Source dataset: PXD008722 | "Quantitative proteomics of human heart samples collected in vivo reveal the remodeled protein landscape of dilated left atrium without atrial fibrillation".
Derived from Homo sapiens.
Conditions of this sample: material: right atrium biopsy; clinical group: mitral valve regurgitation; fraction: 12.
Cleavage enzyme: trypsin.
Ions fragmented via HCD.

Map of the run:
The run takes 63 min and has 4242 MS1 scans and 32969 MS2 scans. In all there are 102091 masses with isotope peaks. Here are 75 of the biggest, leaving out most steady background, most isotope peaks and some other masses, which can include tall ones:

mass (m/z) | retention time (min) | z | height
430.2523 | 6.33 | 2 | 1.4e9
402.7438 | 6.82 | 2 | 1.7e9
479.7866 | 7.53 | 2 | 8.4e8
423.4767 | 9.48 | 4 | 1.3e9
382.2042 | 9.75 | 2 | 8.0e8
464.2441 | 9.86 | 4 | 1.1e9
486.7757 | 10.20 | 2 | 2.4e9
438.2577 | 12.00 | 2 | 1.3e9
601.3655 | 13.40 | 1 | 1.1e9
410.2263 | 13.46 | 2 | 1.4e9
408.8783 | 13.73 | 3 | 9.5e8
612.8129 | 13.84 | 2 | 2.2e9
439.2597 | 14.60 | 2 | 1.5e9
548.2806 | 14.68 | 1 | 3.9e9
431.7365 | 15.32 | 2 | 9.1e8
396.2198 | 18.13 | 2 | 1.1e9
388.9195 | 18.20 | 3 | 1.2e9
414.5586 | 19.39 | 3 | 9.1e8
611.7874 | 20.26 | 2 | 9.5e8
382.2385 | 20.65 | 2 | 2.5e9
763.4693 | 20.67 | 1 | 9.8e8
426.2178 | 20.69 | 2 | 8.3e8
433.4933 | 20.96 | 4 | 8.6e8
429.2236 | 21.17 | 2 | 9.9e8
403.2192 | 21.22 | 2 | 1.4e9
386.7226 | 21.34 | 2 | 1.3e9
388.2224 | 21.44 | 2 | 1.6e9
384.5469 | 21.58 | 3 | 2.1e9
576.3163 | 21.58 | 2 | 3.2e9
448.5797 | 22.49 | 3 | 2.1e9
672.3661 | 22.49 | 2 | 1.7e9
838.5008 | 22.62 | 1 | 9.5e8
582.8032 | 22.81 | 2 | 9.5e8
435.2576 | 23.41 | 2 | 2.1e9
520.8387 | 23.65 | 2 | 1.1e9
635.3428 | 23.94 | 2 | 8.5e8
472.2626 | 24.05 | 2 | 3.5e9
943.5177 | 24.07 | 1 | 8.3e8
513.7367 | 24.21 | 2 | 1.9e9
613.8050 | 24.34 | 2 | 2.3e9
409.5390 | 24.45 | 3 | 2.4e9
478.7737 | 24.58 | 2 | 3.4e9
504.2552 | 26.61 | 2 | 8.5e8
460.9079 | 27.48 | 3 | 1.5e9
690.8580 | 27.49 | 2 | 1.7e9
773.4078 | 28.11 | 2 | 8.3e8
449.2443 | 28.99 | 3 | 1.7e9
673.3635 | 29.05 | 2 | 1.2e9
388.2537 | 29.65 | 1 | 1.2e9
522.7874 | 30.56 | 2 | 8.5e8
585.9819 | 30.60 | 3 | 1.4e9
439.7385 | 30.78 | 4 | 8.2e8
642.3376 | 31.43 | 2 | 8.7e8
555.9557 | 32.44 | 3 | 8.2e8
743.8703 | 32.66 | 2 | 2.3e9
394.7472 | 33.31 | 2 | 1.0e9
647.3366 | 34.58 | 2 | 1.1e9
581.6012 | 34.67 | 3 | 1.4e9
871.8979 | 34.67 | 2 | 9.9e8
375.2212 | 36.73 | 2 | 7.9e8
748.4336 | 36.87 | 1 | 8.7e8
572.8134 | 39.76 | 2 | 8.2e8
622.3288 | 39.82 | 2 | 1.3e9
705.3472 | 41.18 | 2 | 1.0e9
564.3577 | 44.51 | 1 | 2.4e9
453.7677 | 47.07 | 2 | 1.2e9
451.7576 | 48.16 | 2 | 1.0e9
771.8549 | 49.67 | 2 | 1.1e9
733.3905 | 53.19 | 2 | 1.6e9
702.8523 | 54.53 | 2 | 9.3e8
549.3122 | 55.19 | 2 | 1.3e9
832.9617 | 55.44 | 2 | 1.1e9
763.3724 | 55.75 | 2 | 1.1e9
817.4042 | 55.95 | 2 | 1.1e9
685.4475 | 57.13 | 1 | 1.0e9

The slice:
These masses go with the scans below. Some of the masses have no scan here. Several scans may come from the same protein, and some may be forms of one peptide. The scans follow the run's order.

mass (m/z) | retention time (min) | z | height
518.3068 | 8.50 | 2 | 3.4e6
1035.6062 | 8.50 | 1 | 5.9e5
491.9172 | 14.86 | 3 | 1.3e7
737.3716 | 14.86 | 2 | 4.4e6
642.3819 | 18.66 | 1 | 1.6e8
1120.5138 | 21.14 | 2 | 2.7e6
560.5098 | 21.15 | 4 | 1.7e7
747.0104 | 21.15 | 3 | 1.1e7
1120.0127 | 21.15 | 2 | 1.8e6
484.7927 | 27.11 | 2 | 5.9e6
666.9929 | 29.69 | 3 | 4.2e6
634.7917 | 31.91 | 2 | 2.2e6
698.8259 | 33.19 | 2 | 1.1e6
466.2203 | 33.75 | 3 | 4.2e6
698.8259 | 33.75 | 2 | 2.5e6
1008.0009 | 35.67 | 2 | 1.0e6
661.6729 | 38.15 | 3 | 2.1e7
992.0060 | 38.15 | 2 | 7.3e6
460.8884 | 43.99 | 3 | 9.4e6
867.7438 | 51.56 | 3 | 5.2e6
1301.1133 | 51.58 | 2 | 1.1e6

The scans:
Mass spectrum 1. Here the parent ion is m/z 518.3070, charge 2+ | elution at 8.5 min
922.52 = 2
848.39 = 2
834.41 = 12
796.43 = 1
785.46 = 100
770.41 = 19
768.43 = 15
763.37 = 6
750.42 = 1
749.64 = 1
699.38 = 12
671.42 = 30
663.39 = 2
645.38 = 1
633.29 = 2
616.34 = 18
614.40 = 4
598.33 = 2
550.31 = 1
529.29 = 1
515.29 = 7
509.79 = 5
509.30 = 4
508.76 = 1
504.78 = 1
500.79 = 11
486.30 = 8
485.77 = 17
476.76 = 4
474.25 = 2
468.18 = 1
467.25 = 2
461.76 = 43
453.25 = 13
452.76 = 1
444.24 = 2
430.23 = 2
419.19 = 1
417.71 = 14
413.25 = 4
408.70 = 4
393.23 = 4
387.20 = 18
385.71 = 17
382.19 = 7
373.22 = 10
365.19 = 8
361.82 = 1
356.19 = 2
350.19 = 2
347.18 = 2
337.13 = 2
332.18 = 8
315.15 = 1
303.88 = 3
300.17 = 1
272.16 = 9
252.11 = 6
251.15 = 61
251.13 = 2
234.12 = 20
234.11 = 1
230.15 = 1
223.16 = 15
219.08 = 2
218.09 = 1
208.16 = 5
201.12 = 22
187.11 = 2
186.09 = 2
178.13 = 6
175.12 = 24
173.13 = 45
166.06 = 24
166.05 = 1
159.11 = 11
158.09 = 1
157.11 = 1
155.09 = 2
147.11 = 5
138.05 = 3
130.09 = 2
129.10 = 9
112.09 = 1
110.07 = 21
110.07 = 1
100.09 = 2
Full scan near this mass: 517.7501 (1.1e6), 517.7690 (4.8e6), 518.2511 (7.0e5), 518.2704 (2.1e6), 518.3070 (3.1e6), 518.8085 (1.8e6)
Assigned peaks: y7 at 785.46, b2 at 251.15, y8++ at 461.76, y6 at 671.42, y1 at 175.12, Imm-H at 110.07, a2 at 223.16, y7-NH3 at 768.43, y8-NH3++ at 453.25, y3 at 373.22, y4 at 486.30, b3 at 365.19, HN internal at 252.11, p-NH3++ at 509.79, y5 at 614.40, NGKL internal at 413.25, p-H2O++ at 509.30, y7++ at 393.23, b3-H2O at 347.18, y8 at 922.52, b6 at 663.39, y3-NH3 at 356.19, b6-H2O at 645.38, Imm-R-NH3 at 112.09, NGK internal at 300.17, y1-NH3 at 158.09, y8-H2O++ at 452.76, y1-H2O at 157.11, b5 at 550.31
Candidates: {"LHNGKLPTR": 0.99}
Apparently also in the isolation window: SLAM[Oxidation]TKPDR (2+), giving b2 at 201.12, b3 at 272.16, y3 at 387.20, y4 at 515.29, y5 at 616.34, y6 at 763.37, y7 at 834.41

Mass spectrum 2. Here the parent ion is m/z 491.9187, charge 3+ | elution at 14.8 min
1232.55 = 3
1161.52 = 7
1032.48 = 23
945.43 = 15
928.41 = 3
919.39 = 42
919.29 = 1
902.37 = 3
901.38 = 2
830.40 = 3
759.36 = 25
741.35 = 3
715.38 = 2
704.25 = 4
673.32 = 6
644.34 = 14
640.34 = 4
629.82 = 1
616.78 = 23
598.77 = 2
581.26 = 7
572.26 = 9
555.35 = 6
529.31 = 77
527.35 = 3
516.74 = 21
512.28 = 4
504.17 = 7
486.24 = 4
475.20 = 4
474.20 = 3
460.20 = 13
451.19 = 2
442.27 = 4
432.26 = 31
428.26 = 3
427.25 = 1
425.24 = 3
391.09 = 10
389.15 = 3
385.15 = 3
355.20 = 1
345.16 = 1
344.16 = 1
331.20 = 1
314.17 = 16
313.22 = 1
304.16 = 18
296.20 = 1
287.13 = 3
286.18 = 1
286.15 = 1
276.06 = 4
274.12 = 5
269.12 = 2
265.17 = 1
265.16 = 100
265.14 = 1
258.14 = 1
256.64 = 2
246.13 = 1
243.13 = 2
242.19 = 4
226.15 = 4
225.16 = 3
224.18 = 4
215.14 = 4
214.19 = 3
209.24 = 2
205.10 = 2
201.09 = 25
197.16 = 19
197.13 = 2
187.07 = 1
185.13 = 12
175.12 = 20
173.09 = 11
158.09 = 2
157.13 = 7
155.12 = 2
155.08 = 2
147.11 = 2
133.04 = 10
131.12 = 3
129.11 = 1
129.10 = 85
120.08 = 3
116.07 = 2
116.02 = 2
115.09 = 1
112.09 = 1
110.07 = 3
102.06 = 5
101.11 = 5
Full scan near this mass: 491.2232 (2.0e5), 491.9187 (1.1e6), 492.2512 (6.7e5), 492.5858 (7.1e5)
Assigned peaks: y4++ at 265.16, y4 at 529.31, y7 at 919.39, y3 at 432.26, AE internal at 201.09, y6 at 759.36, y10++ at 616.78, y8 at 1032.48, y8++ at 516.74, y1 at 175.12, y2 at 304.16, IAE internal at 314.17, b8 at 945.43, y5 at 644.34, y7++ at 460.20, IA internal at 185.13, AE-CO internal at 173.09, C[Carbamidomethyl]DD internal at 391.09, Imm-C(cam) at 133.04, y9-H2O++ at 572.26, LC[Carbamidomethyl]DD internal at 504.17, y9++ at 581.26, y9 at 1161.52, IA-CO internal at 157.13, y11++ at 673.32, b5 at 555.35, Imm-E at 102.06, LC[Carbamidomethyl] internal at 274.12, a1 at 101.11, PK internal at 226.15, y4-NH3 at 512.28, b2-H2O at 224.18, C[Carbamidomethyl]D internal at 276.06, b4 at 442.27, p-NH3+++ at 486.24, EL-CO internal at 215.14, b2 at 242.19, LC[Carbamidomethyl]D internal at 389.15, b4-NH3 at 425.24, a2 at 214.19, b2-NH3 at 225.16, y10 at 1232.55, a5 at 527.35, b8-NH3 at 928.41, b7 at 830.40, AELC[Carbamidomethyl] internal at 474.20, y6-H2O at 741.35, y7-NH3 at 902.37, y2-NH3 at 287.13, y1-NH3 at 158.09, y4-NH3++ at 256.64, EL internal at 243.13, y7-H2O++ at 451.19, b6 at 715.38, y7-H2O at 901.38, Imm-R-NH3 at 112.09, b3 at 313.22, y2-H2O at 286.15, PKE internal at 355.20, LC[Carbamidomethyl]-CO internal at 246.13, b3-NH3 at 296.20, IAEL internal at 427.25, KE internal at 258.14
Candidates: {"KIAELC[Carbamidomethyl]DDPKER": 0.99}

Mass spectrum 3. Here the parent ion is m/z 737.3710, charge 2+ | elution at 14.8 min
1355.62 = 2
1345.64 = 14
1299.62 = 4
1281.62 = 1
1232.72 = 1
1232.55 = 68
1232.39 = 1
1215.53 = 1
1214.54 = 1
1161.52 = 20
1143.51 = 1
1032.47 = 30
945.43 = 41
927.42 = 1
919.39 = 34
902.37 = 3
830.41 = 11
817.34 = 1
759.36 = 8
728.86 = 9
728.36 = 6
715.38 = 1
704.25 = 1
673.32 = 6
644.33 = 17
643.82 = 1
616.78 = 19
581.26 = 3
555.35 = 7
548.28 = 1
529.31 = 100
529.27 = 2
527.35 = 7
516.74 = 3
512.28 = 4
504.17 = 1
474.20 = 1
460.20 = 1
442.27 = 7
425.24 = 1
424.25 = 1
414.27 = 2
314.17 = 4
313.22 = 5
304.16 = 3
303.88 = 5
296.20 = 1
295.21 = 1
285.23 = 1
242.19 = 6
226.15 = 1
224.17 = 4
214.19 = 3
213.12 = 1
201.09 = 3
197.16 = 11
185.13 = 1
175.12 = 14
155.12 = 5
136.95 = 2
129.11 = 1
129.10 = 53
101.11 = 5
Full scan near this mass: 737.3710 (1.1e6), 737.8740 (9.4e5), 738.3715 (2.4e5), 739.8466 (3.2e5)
The same neutral mass as scan 2, in a different charge state and at about the same time. Shared peaks include that scan's y7++, y8, y8++, y9, y9++, y10, y10++ and y11++.
Assigned peaks: y4 at 529.31, y10 at 1232.55, b8 at 945.43, y7 at 919.39, y8 at 1032.47, y9 at 1161.52, y10++ at 616.78, y5 at 644.33, y1 at 175.12, y11 at 1345.64, b7 at 830.41, p-NH3++ at 728.86, y6 at 759.36, b4 at 442.27, a5 at 527.35, b5 at 555.35, y11++ at 673.32, b2 at 242.19, p-H2O++ at 728.36, a1 at 101.11, b3 at 313.22, y4-NH3 at 512.28, IAE internal at 314.17, b11 at 1299.62, b2-H2O at 224.17, a2 at 214.19, y8++ at 516.74, y2 at 304.16, y7-NH3 at 902.37, AE internal at 201.09, y9++ at 581.26, a4 at 414.27, b6 at 715.38, LC[Carbamidomethyl]DD internal at 504.17, y9-H2O at 1143.51, a3 at 285.23, b3-H2O at 295.21, b3-NH3 at 296.20, y10-NH3 at 1215.53, b4-H2O at 424.25, AELC[Carbamidomethyl] internal at 474.20, b8-H2O at 927.42, y10-H2O at 1214.54, y7++ at 460.20, PK internal at 226.15, IA internal at 185.13, b11-H2O at 1281.62, b4-NH3 at 425.24
Candidates: {"KIAELC[Carbamidomethyl]DDPKER": 0.99}

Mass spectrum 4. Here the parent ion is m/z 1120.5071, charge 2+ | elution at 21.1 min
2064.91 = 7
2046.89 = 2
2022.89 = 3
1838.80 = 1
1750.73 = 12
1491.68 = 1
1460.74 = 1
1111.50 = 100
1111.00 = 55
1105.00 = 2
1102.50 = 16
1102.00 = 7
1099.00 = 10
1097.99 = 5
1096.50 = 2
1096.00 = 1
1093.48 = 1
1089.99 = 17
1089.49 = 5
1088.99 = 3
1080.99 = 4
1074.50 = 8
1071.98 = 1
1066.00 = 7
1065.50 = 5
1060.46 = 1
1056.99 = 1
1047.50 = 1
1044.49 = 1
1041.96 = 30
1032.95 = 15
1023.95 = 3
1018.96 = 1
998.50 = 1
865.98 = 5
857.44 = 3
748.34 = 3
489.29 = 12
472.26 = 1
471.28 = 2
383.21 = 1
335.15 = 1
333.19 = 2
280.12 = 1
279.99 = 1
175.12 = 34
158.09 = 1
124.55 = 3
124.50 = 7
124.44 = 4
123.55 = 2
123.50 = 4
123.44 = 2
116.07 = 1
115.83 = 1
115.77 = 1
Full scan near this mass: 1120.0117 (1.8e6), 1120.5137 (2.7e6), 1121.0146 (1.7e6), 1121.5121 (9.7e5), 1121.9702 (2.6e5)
Assigned peaks: p-NH3++ at 1111.50, p-H2O++ at 1111.00, y1 at 175.12, b18++ at 1032.95, b15 at 1750.73, y4 at 489.29, b18 at 2064.91, b18-H2O++ at 1023.95, b7 at 748.34, y4-H2O at 471.28, b18-H2O at 2046.89, y4-NH3 at 472.26, y1-NH3 at 158.09, y12 at 1491.68
Candidates: {"ATATSC[Carbamidomethyl]RPC[Carbamidomethyl]PC[Carbamidomethyl]PYIDASRR isolated at M+1": 0.40, "something else": 0.60}

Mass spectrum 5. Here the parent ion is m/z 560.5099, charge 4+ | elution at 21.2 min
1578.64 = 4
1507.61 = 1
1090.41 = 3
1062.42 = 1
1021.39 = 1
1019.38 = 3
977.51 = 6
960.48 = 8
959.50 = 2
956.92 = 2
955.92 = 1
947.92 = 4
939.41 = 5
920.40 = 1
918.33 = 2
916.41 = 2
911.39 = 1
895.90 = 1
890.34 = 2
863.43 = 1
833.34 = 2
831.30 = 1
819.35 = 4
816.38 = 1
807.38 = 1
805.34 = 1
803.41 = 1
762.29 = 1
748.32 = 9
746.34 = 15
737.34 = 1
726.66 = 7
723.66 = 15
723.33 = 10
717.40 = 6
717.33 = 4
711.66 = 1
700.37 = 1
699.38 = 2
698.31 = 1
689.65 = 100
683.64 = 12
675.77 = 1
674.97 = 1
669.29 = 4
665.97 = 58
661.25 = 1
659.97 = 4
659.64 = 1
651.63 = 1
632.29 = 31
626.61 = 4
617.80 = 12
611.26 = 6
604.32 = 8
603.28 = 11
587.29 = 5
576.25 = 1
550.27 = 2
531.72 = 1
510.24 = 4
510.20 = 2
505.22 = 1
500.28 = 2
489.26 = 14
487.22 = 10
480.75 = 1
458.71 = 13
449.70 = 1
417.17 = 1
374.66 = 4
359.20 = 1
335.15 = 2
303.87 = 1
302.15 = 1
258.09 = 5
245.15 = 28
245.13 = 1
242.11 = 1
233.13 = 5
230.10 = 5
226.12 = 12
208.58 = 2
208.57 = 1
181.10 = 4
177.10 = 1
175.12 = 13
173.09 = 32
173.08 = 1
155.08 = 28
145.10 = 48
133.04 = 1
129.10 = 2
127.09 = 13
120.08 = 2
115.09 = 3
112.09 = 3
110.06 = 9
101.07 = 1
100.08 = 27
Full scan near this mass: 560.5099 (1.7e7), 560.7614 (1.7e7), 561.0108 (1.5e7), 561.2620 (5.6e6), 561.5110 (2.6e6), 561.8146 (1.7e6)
Assigned peaks: y17+++ at 689.65, y16+++ at 665.97, a2 at 145.10, b2 at 173.09, y15+++ at 632.29, y4++ at 245.15, b2-H2O at 155.08, y12++ at 746.34, y18+++ M+1 at 723.66, y8++ at 489.26, y1 at 175.12, b3-H2O at 226.12, y10++ at 617.80, y14+++ at 603.28, y18+++ at 723.33, y5 at 604.32, y8-NH3 at 960.48, y8 at 977.51, y6 at 717.40, y5-NH3 at 587.29, PC[Carbamidomethyl] internal at 258.09, y15-NH3++ at 939.41, PC[Carbamidomethyl]-CO internal at 230.10, Imm-R-NH3 at 112.09, y8-H2O at 959.50, y6-H2O at 699.38, y6-NH3 at 700.37, y14-NH3++ at 895.90, y7-NH3 at 863.43, y6++ at 359.20, b16++ at 911.39, y12-H2O++ at 737.34, y8-NH3++ at 480.75, TSC[Carbamidomethyl]R internal at 505.22, Imm-C(cam) at 133.04
Candidates: {"ATATSC[Carbamidomethyl]RPC[Carbamidomethyl]PC[Carbamidomethyl]PYIDASRR": 0.99}
Apparently also in the isolation window: FGPAHFEC[Carbamidomethyl]R (2+), giving b3 at 302.15, y2 at 335.15, b5 at 510.24, y4 at 611.26, y5 at 748.32, y6 at 819.35, y7 at 916.41

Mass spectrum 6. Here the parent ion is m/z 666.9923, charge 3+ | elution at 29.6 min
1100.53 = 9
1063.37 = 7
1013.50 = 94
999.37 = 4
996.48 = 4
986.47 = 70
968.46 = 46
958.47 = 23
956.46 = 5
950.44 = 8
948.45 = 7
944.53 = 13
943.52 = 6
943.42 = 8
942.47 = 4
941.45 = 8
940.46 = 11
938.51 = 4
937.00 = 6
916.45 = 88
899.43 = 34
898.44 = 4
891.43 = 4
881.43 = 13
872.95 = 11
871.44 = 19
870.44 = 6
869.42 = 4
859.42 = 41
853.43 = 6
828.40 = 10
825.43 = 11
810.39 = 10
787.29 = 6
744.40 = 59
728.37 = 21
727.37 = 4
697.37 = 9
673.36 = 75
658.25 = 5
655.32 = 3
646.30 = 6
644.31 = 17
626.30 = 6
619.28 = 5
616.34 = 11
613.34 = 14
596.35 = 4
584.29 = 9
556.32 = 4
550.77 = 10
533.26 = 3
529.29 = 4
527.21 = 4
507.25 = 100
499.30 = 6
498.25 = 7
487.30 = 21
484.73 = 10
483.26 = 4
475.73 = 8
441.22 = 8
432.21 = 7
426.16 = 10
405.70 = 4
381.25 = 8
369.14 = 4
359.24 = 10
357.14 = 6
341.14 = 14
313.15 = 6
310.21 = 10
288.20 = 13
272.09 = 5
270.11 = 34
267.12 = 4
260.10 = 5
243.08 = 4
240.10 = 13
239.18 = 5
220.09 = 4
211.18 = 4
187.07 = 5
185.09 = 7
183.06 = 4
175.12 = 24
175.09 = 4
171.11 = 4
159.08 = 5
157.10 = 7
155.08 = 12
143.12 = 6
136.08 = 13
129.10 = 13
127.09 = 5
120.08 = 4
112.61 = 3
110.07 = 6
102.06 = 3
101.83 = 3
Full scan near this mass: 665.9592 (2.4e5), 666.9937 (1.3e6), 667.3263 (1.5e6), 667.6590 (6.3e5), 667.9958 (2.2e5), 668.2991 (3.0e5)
Assigned peaks: y10++ at 507.25, y10 at 1013.50, y9 at 916.45, y6 at 673.36, b9 at 986.47, y7 at 744.40, b9-H2O at 968.46, y8 at 859.42, b8 at 899.43, PGD internal at 270.11, y1 at 175.12, a9 at 958.47, y4 at 487.30, a8 at 871.44, b5 at 644.31, PGDA internal at 341.14, y2 at 288.20, b8-H2O at 881.43, PG internal at 155.08, y5 at 616.34, b9-H2O++ at 484.73, y3 at 359.24, b7-H2O at 810.39, b7 at 828.40, y11++ at 550.77, y11 at 1100.53, b8-H2O++ at 441.22, y10-H2O++ at 498.25, PS internal at 185.09, PS-CO internal at 157.10, ASPG internal at 313.15, b5-H2O at 626.30, SPGD internal at 357.14, y17++ at 870.44, PG-CO internal at 127.09, b12-H2O++ at 619.28, b2 at 260.10, DA internal at 187.07, SA internal at 159.08, y9-H2O at 898.44, b7-H2O++ at 405.70, y10-NH3 at 996.48, b4 at 529.29, y7-NH3 at 727.37, PGDAGE internal at 527.21, b10-H2O++ at 533.26, Imm-E at 102.06
Candidates: {"GW[Oxidation]LRDPSASPGDAGEQAIR": 0.75, "something else": 0.25}

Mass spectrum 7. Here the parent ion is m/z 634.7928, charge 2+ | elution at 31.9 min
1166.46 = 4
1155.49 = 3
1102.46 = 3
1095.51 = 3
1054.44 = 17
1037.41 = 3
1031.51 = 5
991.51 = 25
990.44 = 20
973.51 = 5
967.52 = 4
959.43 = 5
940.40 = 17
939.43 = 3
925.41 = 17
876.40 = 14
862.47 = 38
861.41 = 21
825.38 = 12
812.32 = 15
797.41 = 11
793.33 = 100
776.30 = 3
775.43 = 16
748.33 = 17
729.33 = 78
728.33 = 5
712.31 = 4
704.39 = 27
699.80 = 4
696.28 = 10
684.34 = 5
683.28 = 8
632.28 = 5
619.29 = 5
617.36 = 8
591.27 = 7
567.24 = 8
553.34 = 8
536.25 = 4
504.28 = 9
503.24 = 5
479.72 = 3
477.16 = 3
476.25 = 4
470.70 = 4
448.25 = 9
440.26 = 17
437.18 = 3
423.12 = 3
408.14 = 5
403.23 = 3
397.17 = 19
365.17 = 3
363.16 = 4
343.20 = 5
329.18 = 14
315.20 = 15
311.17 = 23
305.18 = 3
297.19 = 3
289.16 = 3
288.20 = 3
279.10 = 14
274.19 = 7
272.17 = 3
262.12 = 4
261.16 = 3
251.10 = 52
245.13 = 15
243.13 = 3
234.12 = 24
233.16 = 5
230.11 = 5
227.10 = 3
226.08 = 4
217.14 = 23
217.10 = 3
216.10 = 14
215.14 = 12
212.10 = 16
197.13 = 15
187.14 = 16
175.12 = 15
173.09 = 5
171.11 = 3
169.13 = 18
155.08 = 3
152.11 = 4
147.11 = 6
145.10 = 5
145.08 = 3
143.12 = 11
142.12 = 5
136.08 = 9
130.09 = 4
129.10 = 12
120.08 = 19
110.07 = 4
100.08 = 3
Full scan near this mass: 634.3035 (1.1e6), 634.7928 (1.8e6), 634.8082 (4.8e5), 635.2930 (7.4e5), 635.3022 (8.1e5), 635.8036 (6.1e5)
Assigned peaks: y6 at 793.33, y6-CH4SO at 729.33, b3-H2O at 311.17, y8-CH4SO at 990.44, y6++ at 397.17, Imm-F at 120.08, y8 at 1054.44, y7 at 940.40, a2 at 187.14, y1 at 175.12, b2-H2O at 197.13, b3 at 329.18, y7-CH4SO at 876.40, b2 at 215.14, y5 at 696.28, a4 at 448.25, y4 at 567.24, y4-CH4SO at 503.24, b6-H2O at 684.34, y5-CH4SO at 632.28, b4 at 476.25, TNF internal at 363.16, y7++ at 470.70, y9 at 1155.49, y6-NH3 at 776.30, y2 at 289.16, y8-NH3 at 1037.41, y6-CH4SO++ at 365.17
Candidates: {"LTNFPEMM[Oxidation]NR": 0.55, "LTNFPEM[Oxidation]MNR": 0.45}
The fragments leave the site open.
Apparently also in the isolation window: ATGIIEM[Oxidation]VM[Oxidation]DR (2+), giving b2 at 173.09, b3 at 230.11, b4 at 343.20, y3 at 437.18, y4 at 536.25, y5 at 683.28, y6 at 812.32, y7 at 925.41, y9 at 1095.51

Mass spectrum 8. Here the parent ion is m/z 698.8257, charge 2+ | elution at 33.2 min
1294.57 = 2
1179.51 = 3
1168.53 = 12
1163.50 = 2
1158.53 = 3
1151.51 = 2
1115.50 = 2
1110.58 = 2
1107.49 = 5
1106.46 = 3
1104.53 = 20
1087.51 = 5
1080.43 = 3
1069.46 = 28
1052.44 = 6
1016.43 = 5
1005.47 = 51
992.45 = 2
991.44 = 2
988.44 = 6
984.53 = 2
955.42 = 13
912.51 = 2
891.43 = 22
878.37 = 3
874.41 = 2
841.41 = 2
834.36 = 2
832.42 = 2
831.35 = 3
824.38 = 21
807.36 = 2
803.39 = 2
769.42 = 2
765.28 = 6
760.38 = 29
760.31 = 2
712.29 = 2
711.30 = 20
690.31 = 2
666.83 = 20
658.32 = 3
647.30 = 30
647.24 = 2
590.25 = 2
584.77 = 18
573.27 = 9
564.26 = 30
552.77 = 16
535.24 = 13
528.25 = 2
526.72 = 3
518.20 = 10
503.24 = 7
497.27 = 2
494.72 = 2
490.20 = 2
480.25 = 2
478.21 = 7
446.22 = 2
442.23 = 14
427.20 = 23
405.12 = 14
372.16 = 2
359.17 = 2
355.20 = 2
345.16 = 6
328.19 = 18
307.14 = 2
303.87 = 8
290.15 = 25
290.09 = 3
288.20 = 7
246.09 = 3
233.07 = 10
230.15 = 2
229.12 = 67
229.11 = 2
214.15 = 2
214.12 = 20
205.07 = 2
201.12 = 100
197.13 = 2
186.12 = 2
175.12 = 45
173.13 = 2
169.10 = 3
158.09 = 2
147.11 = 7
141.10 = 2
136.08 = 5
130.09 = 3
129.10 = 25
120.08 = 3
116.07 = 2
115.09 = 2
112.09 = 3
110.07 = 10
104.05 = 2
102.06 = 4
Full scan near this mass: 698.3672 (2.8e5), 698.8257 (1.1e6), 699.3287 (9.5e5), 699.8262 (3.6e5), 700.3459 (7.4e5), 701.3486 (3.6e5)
Assigned peaks: a2 at 201.12, b2 at 229.12, y8-CH4SO at 1005.47, y1 at 175.12, y5-CH4SO at 647.30, y4 at 564.26, y6-CH4SO at 760.38, y8 at 1069.46, y2 at 290.15, y3 at 427.20, y7-CH4SO at 891.43, y6 at 824.38, p-CH4SO++ at 666.83, y9-CH4SO at 1104.53, y5 at 711.30, VN internal at 214.12, b3 at 328.19, y9++ at 584.77, y9-CH4SO++ at 552.77, b4 at 442.23, y7 at 955.42, y8++ at 535.24, y9 at 1168.53, Imm-H at 110.07, b5 at 573.27, y8-CH4SO++ at 503.24, y7++ at 478.21, y8-NH3 at 1052.44, VNM internal at 345.16, NM internal at 246.09, y8-NH3++ at 526.72, b10-CH4SO at 1158.53, Imm-R-NH3 at 112.09, NML internal at 359.17, VN-CO internal at 186.12, p-NH3++ at 690.31, y9-NH3 at 1151.51, y6-NH3 at 807.36, y1-NH3 at 158.09, y7-CH4SO++ at 446.22, Imm-M at 104.05
Candidates: {"DIVNMLM[Oxidation]HHDR": 0.99}

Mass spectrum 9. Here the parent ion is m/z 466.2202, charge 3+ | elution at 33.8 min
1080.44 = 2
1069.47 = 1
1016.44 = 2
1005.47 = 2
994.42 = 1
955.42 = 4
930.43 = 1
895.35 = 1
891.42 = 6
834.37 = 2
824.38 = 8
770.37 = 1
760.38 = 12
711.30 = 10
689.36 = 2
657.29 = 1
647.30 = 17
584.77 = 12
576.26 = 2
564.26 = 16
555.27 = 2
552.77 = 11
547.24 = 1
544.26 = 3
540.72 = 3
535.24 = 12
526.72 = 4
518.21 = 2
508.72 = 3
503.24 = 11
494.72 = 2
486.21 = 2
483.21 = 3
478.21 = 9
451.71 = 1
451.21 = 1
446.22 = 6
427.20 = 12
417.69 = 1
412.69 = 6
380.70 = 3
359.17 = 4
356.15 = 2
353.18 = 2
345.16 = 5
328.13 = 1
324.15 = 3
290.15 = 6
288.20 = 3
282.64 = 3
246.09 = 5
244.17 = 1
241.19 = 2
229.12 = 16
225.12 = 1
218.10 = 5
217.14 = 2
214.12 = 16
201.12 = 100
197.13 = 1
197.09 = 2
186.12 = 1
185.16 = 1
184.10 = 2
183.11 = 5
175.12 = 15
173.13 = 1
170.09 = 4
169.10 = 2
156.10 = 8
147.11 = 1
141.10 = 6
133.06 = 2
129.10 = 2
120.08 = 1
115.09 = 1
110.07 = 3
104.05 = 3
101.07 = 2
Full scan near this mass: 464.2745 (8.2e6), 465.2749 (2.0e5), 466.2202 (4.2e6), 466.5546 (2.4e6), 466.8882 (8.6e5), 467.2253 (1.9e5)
The same neutral mass as scan 8, in a different charge state. Shared peaks include that scan's y4, y5, y6, y7, y7++, y8, y8++ and y9++.
Assigned peaks: a2 at 201.12, y5-CH4SO at 647.30, b2 at 229.12, y4 at 564.26, VN internal at 214.12, y1 at 175.12, y8++ at 535.24, y3 at 427.20, y9++ at 584.77, y6-CH4SO at 760.38, y8-CH4SO++ at 503.24, y9-CH4SO++ at 552.77, y5 at 711.30, y7++ at 478.21, y6 at 824.38, y7-CH4SO at 891.42, y2 at 290.15, y7-CH4SO++ at 446.22, y6++ at 412.69, NM-CO internal at 218.10, VNM internal at 345.16, NM internal at 246.09, y7 at 955.42, y8-NH3++ at 526.72, NML internal at 359.17, y6-CH4SO++ at 380.70, y4++ at 282.64, Imm-H at 110.07, y5-CH4SO++ at 324.15, Imm-M at 104.05, y5++ at 356.15, y8-CH4SO at 1005.47, y9-NH3++ at 576.26, VN-CO internal at 186.12, y8 at 1069.47, y4-NH3 at 547.24
Candidates: {"DIVNMLM[Oxidation]HHDR": 0.99}

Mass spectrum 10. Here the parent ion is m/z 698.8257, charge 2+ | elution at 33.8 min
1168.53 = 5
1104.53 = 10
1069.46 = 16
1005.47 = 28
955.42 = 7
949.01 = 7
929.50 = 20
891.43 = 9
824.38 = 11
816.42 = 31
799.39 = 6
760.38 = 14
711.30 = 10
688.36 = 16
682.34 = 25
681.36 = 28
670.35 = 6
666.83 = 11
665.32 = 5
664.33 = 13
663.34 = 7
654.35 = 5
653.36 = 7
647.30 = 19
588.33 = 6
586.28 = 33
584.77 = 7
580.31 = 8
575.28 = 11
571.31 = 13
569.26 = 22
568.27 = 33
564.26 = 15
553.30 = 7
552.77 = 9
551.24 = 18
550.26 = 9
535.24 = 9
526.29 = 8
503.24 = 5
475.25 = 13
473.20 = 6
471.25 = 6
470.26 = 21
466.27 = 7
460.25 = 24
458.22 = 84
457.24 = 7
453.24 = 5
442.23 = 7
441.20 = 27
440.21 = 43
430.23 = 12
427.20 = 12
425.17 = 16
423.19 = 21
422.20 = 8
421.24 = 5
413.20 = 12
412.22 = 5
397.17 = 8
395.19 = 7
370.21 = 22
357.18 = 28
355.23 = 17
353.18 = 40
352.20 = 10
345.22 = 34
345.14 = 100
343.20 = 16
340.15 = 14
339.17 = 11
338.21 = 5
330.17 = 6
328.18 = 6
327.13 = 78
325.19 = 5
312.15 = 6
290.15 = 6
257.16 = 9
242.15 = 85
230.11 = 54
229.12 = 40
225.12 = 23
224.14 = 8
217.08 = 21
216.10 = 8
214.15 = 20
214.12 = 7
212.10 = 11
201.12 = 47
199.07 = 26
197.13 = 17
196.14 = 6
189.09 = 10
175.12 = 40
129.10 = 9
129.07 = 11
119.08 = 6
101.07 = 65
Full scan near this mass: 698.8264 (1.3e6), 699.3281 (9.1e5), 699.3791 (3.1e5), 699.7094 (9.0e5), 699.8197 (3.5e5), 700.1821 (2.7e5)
Same precursor as scan 8. Recurring here: that scan's y4, y5, y6, y7, y8, y8++, y9 and y9++.
Assigned peaks: a2 at 201.12, y1 at 175.12, b2 at 229.12, y8-CH4SO at 1005.47, y5-CH4SO at 647.30, y8 at 1069.46, y4 at 564.26, y6-CH4SO at 760.38, y3 at 427.20, p-CH4SO++ at 666.83, y6 at 824.38, y9-CH4SO at 1104.53, y5 at 711.30, y8++ at 535.24, y7-CH4SO at 891.43, y9-CH4SO++ at 552.77, y9++ at 584.77, b4 at 442.23, y7 at 955.42, y2 at 290.15, b3 at 328.18, y9 at 1168.53, y8-CH4SO++ at 503.24
Candidates: {"DIVNMLM[Oxidation]HHDR": 0.90}

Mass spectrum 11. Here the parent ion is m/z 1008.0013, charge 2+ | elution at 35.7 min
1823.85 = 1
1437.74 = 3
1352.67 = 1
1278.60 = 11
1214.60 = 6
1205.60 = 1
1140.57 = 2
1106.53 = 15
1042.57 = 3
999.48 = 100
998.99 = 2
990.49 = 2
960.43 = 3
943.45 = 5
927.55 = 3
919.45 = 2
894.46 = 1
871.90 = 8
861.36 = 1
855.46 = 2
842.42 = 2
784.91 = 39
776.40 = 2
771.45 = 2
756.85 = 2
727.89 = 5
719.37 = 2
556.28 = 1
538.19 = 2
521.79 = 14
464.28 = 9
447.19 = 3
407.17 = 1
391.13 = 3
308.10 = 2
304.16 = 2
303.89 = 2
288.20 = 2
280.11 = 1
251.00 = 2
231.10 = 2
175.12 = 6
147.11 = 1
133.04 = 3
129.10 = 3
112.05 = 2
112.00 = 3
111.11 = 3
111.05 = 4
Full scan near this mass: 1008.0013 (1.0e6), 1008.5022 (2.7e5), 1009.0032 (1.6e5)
Assigned peaks: p-NH3++ at 999.48, y15++ at 784.91, y10++ at 521.79, y9++ at 464.28, y1 at 175.12, y14++ at 727.89, y9 at 927.55, y14-NH3 at 1437.74, b3 at 447.19, y10 at 1042.57, y2 at 288.20, y15-NH3++ at 776.40, p-H2O++ at 998.99, y8 at 771.45, y14-NH3++ at 719.37, y11-NH3 at 1140.57, y16++ at 842.42, a2 at 304.16, b17-NH3 at 1823.85
Candidates: {"W[Dioxidation]IDNPTVDDRGVGQAAIR": 0.40, "something else": 0.60}

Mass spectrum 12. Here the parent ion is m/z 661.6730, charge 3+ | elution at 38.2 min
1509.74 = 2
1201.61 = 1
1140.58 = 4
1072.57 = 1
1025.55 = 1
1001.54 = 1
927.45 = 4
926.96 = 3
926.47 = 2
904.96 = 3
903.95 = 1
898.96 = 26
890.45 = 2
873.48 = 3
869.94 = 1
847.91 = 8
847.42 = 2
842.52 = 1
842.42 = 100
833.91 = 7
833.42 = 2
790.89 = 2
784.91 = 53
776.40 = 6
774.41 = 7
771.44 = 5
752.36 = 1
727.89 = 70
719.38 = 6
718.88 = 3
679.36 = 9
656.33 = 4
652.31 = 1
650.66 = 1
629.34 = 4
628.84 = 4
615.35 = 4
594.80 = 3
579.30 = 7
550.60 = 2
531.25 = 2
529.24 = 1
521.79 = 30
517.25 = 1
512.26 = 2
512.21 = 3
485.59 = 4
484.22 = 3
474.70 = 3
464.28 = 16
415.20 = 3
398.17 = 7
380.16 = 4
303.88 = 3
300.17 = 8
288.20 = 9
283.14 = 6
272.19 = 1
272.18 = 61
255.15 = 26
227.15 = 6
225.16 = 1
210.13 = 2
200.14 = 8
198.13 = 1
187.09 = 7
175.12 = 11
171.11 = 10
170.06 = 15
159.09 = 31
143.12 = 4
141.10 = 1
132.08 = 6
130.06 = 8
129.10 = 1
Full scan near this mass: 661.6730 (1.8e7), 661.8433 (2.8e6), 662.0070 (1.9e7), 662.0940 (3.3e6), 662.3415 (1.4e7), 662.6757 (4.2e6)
Assigned peaks: y16++ at 842.42, y14++ at 727.89, a2 at 272.18, y15++ at 784.91, Imm-W at 159.09, y10++ at 521.79, y17++ at 898.96, y9++ at 464.28, y1 at 175.12, y13++ at 679.36, y2 at 288.20, b2 at 300.17, y16-NH3++ at 833.91, y11++ at 579.30, y15-NH3++ at 776.40, y14-NH3++ at 719.38, y8 at 771.44, y12++ M+1 at 629.34, y6 at 615.35, y12++ at 628.84, y11-NH3 at 1140.58, y14-H2O++ at 718.88, b4-NH3 at 512.21, b3 at 415.20, b17++ at 904.96, y16-H2O++ at 833.42, y17-NH3++ at 890.45, b4 at 529.24, y10-NH3 at 1025.55
Candidates: {"WIDNPTVDDRGVGQAAIR": 0.99}

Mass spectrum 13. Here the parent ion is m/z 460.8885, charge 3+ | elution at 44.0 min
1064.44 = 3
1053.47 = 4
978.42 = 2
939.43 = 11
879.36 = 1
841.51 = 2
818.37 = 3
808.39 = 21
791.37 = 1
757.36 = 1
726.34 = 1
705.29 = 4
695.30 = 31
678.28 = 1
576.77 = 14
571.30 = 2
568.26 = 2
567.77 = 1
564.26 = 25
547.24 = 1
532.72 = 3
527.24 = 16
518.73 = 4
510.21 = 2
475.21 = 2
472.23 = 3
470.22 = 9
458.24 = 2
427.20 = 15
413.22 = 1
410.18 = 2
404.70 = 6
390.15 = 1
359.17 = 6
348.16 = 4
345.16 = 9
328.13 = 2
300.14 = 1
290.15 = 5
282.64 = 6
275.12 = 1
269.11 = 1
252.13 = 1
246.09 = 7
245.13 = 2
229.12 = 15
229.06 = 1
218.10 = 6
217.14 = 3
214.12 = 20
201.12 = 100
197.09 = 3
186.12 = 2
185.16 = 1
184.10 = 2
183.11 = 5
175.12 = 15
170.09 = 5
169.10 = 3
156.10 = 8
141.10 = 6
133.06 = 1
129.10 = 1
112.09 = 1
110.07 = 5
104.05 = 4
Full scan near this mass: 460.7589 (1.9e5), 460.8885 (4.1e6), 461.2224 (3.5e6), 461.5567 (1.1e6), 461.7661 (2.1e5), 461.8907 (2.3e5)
Against scan 8, the neutral mass is about 15.99 Da lighter. Shared peaks include that scan's b2, y1, y2, y3 and y4. Moved by the same mass, divided by the ion's charge: that scan's y5 to 695.30, y6 to 808.39, y7 to 939.43, y7++ to 470.22, y8 to 1053.47.
Assigned peaks: a2 at 201.12, y5 at 695.30, y4 at 564.26, y6 at 808.39, VN internal at 214.12, y8++ at 527.24, y1 at 175.12, b2 at 229.12, y3 at 427.20, y9++ at 576.77, y7 at 939.43, VNM internal at 345.16, y7++ at 470.22, NM internal at 246.09, y4++ at 282.64, NML internal at 359.17, NM-CO internal at 218.10, y6++ at 404.70, Imm-H at 110.07, y2 at 290.15, y8 at 1053.47, y5++ at 348.16, y8-NH3++ at 518.73, Imm-M at 104.05, ML-CO internal at 217.14, y9-NH3++ at 568.26, IVNM internal at 458.24, VN-CO internal at 186.12, ML internal at 245.13, y3-NH3 at 410.18, y5-NH3 at 678.28, MH internal at 269.11, HH internal at 275.12, y4-NH3 at 547.24, y6-NH3 at 791.37, HHD internal at 390.15, Imm-R-NH3 at 112.09, y9-H2O++ at 567.77
Candidates: {"DIVNMLMHHDR": 0.99}

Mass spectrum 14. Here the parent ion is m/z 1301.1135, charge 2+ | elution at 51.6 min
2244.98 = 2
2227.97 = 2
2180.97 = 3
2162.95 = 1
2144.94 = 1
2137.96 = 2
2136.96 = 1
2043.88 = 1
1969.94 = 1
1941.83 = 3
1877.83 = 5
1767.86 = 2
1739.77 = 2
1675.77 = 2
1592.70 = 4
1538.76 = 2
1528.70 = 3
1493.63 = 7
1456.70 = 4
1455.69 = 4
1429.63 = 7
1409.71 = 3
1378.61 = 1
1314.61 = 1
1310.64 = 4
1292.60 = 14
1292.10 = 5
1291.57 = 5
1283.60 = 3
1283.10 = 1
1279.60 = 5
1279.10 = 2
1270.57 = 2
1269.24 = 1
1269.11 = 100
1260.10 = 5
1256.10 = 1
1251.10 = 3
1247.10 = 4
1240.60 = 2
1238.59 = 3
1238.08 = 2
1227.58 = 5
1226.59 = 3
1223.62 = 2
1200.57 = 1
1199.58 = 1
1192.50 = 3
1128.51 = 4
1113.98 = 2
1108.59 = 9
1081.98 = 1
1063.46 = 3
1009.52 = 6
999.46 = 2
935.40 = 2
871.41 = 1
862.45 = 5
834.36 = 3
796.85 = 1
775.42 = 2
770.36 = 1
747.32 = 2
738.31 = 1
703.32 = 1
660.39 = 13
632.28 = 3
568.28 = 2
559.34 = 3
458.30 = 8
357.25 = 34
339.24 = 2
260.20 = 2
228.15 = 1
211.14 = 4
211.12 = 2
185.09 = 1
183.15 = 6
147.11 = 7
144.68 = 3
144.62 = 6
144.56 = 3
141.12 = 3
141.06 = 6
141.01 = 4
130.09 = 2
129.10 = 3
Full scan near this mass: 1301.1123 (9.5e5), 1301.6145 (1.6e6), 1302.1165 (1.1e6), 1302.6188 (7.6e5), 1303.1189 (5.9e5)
Assigned peaks: p-CH4SO++ at 1269.11, y3 at 357.25, p-NH3++ at 1292.60, y6 at 660.39, y10 at 1108.59, y4 at 458.30, y1 at 147.11, b13-CH4SO at 1429.63, b13 at 1493.63, PI-CO internal at 183.15, y9 at 1009.52, b11-CH4SO at 1227.58, p-H2O++ at 1292.10, b11 at 1291.57, b17-CH4SO at 1877.83, y8 at 862.45, PI internal at 211.14, y12 at 1310.64, b14 at 1592.70, b10-CH4SO at 1128.51, b14-CH4SO at 1528.70, b17 at 1941.83, b7 at 834.36, b10 at 1192.50, y5 at 559.34, b20-CH4SO at 2180.97, b5 at 632.28, y1-H2O at 129.10, y13 at 1409.71, b9 at 1063.46, b15-CH4SO at 1675.77, b15 at 1739.77, y7 at 775.42, b5-CH4SO at 568.28, y2 at 260.20, b20 at 2244.98, b8 at 935.40, b13++ at 747.32, y14 at 1538.76, y3-H2O at 339.24, b9-CH4SO at 999.46, b2-NH3 at 211.12, y1-NH3 at 130.09, y16 at 1767.86, y11 at 1223.62, b20-H2O++ at 1113.98, b6 at 703.32, b8-CH4SO at 871.41, b2 at 228.15, b7-CH4SO at 770.36, b12-CH4SO at 1314.61, b12 at 1378.61, b14++ at 796.85, y18 at 1969.94, b13-H2O++ at 738.31
Candidates: {"ARM[Oxidation]QEAMTQEVSDVFSDTTTPIK": 0.99}

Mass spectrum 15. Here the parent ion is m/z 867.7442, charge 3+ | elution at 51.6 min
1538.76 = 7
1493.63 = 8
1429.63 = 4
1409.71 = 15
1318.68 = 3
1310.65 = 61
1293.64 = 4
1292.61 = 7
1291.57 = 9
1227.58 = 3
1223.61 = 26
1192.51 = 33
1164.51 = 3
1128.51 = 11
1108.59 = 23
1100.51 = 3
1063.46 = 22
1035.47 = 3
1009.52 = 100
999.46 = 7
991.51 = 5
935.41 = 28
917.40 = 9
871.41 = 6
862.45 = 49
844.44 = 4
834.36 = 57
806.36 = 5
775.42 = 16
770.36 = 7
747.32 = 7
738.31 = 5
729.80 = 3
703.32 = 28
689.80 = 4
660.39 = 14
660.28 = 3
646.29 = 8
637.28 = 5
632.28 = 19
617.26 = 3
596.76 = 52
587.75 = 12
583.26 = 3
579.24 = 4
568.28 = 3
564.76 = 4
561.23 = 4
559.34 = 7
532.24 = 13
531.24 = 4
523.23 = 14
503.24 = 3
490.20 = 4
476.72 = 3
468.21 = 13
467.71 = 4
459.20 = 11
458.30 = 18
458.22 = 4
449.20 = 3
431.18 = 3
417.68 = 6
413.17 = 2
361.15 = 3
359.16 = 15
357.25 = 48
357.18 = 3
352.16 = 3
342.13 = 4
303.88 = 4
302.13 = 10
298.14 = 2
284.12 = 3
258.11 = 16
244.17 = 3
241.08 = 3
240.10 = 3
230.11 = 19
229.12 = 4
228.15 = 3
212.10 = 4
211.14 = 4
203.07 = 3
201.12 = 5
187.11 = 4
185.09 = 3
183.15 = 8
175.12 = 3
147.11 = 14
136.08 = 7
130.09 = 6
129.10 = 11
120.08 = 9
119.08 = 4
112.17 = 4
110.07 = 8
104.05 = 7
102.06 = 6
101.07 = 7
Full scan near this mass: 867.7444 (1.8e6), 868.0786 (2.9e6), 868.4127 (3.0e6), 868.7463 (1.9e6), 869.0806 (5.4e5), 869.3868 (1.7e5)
The same neutral mass as scan 14, at another charge and at about the same time. Recurring here: that scan's y7, y8, y9, y10, y11, y12, y13 and y14.
Assigned peaks: y9 at 1009.52, y12 at 1310.65, b7 at 834.36, b10++ at 596.76, y8 at 862.45, y3 at 357.25, b10 at 1192.51, b6 at 703.32, b8 at 935.41, y11 at 1223.61, y10 at 1108.59, b9 at 1063.46, TQ internal at 230.11, b5 at 632.28, y4 at 458.30, y7 at 775.42, QE internal at 258.11, TQE internal at 359.16, y13 at 1409.71, y1 at 147.11, y6 at 660.39, b9-H2O++ at 523.23, b8++ at 468.21, b9++ at 532.24, b10-H2O++ at 587.75, y1-H2O at 129.10, b8-H2O++ at 459.20, b10-CH4SO at 1128.51, VSD internal at 302.13, Imm-F at 120.08, b11 at 1291.57, b8-H2O at 917.40, b11++ at 646.29, b13 at 1493.63, PI-CO internal at 183.15, Imm-Q at 101.07, y14 at 1538.76, b7-CH4SO at 770.36, Imm-M at 104.05, y5 at 559.34, b9-CH4SO at 999.46, b13++ at 747.32, b7++ at 417.68, y1-NH3 at 130.09, b8-CH4SO at 871.41, Imm-E at 102.06, a7 at 806.36, EV-CO internal at 201.12, b11-H2O++ at 637.28, y9-H2O at 991.51, b13-H2O++ at 738.31, TQ-H2O internal at 212.10, VS internal at 187.11, PI internal at 211.14, b13-CH4SO at 1429.63, EV internal at 229.12, TQEV internal at 458.22, MTQE internal at 490.20, b12++ at 689.80, y8-H2O at 844.44, b6++ at 352.16, VSD-H2O internal at 284.12, a9 at 1035.47, b11-CH4SO at 1227.58, b2 at 228.15, SD internal at 203.07, SDVF internal at 449.20, a10 at 1164.51, QEV internal at 357.18, QE-H2O internal at 240.10, MTQ internal at 361.15, b4 at 503.24, b5-CH4SO at 568.28, EVSD internal at 431.18
Candidates: {"ARM[Oxidation]QEAMTQEVSDVFSDTTTPIK": 0.99}

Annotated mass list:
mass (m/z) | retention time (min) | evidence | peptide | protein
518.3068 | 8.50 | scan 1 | LHNGKLPTR | HSPG2
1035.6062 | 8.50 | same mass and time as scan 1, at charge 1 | LHNGKLPTR | HSPG2
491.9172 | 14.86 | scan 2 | KIAELC[Carbamidomethyl]DDPKER | VCL
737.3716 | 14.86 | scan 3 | KIAELC[Carbamidomethyl]DDPKER | VCL
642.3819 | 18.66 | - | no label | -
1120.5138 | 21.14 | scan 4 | ATATSC[Carbamidomethyl]RPC[Carbamidomethyl]PC[Carbamidomethyl]PYIDASRR isolated at M+1 (only a guess) | HSPG2, if the peptide is right
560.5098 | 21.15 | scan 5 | ATATSC[Carbamidomethyl]RPC[Carbamidomethyl]PC[Carbamidomethyl]PYIDASRR | HSPG2
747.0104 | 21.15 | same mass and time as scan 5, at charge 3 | ATATSC[Carbamidomethyl]RPC[Carbamidomethyl]PC[Carbamidomethyl]PYIDASRR | HSPG2
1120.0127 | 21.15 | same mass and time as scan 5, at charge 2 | ATATSC[Carbamidomethyl]RPC[Carbamidomethyl]PC[Carbamidomethyl]PYIDASRR | HSPG2
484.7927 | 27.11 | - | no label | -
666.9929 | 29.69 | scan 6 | GW[Oxidation]LRDPSASPGDAGEQAIR (uncertain) | VCL, if the peptide is right
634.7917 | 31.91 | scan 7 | LTNFPEMM[Oxidation]NR (site uncertain) | COPS2
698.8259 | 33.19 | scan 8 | DIVNMLM[Oxidation]HHDR | PYGB (or a close relative)
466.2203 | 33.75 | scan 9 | DIVNMLM[Oxidation]HHDR | PYGB (or a close relative)
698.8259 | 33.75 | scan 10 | DIVNMLM[Oxidation]HHDR | PYGB (or a close relative)
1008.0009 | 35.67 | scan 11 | W[Dioxidation]IDNPTVDDRGVGQAAIR (only a guess) | VCL, if the peptide is right
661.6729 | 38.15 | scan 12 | WIDNPTVDDRGVGQAAIR | VCL
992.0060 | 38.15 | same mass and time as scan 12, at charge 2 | WIDNPTVDDRGVGQAAIR | VCL
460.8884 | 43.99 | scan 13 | DIVNMLMHHDR | PYGB (or a close relative)
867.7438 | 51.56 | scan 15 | ARM[Oxidation]QEAMTQEVSDVFSDTTTPIK | VCL
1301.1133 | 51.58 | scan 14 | ARM[Oxidation]QEAMTQEVSDVFSDTTTPIK | VCL

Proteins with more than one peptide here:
- Scans 1 and 5: 2 peptides of Basement membrane-specific heparan sulfate proteoglycan core protein (HSPG2, P98160). These scans cover residues 806-824 and 1809-1817 of its 4391 residues. Scan 4 may belong here too.
- Scans 2, 3, 12, 14 and 15: 3 peptides of Vinculin (VCL, P18206). These scans cover residues 417-428, 503-520 and 585-607 of its 1134 residues. Scans 6 and 11 may belong here too.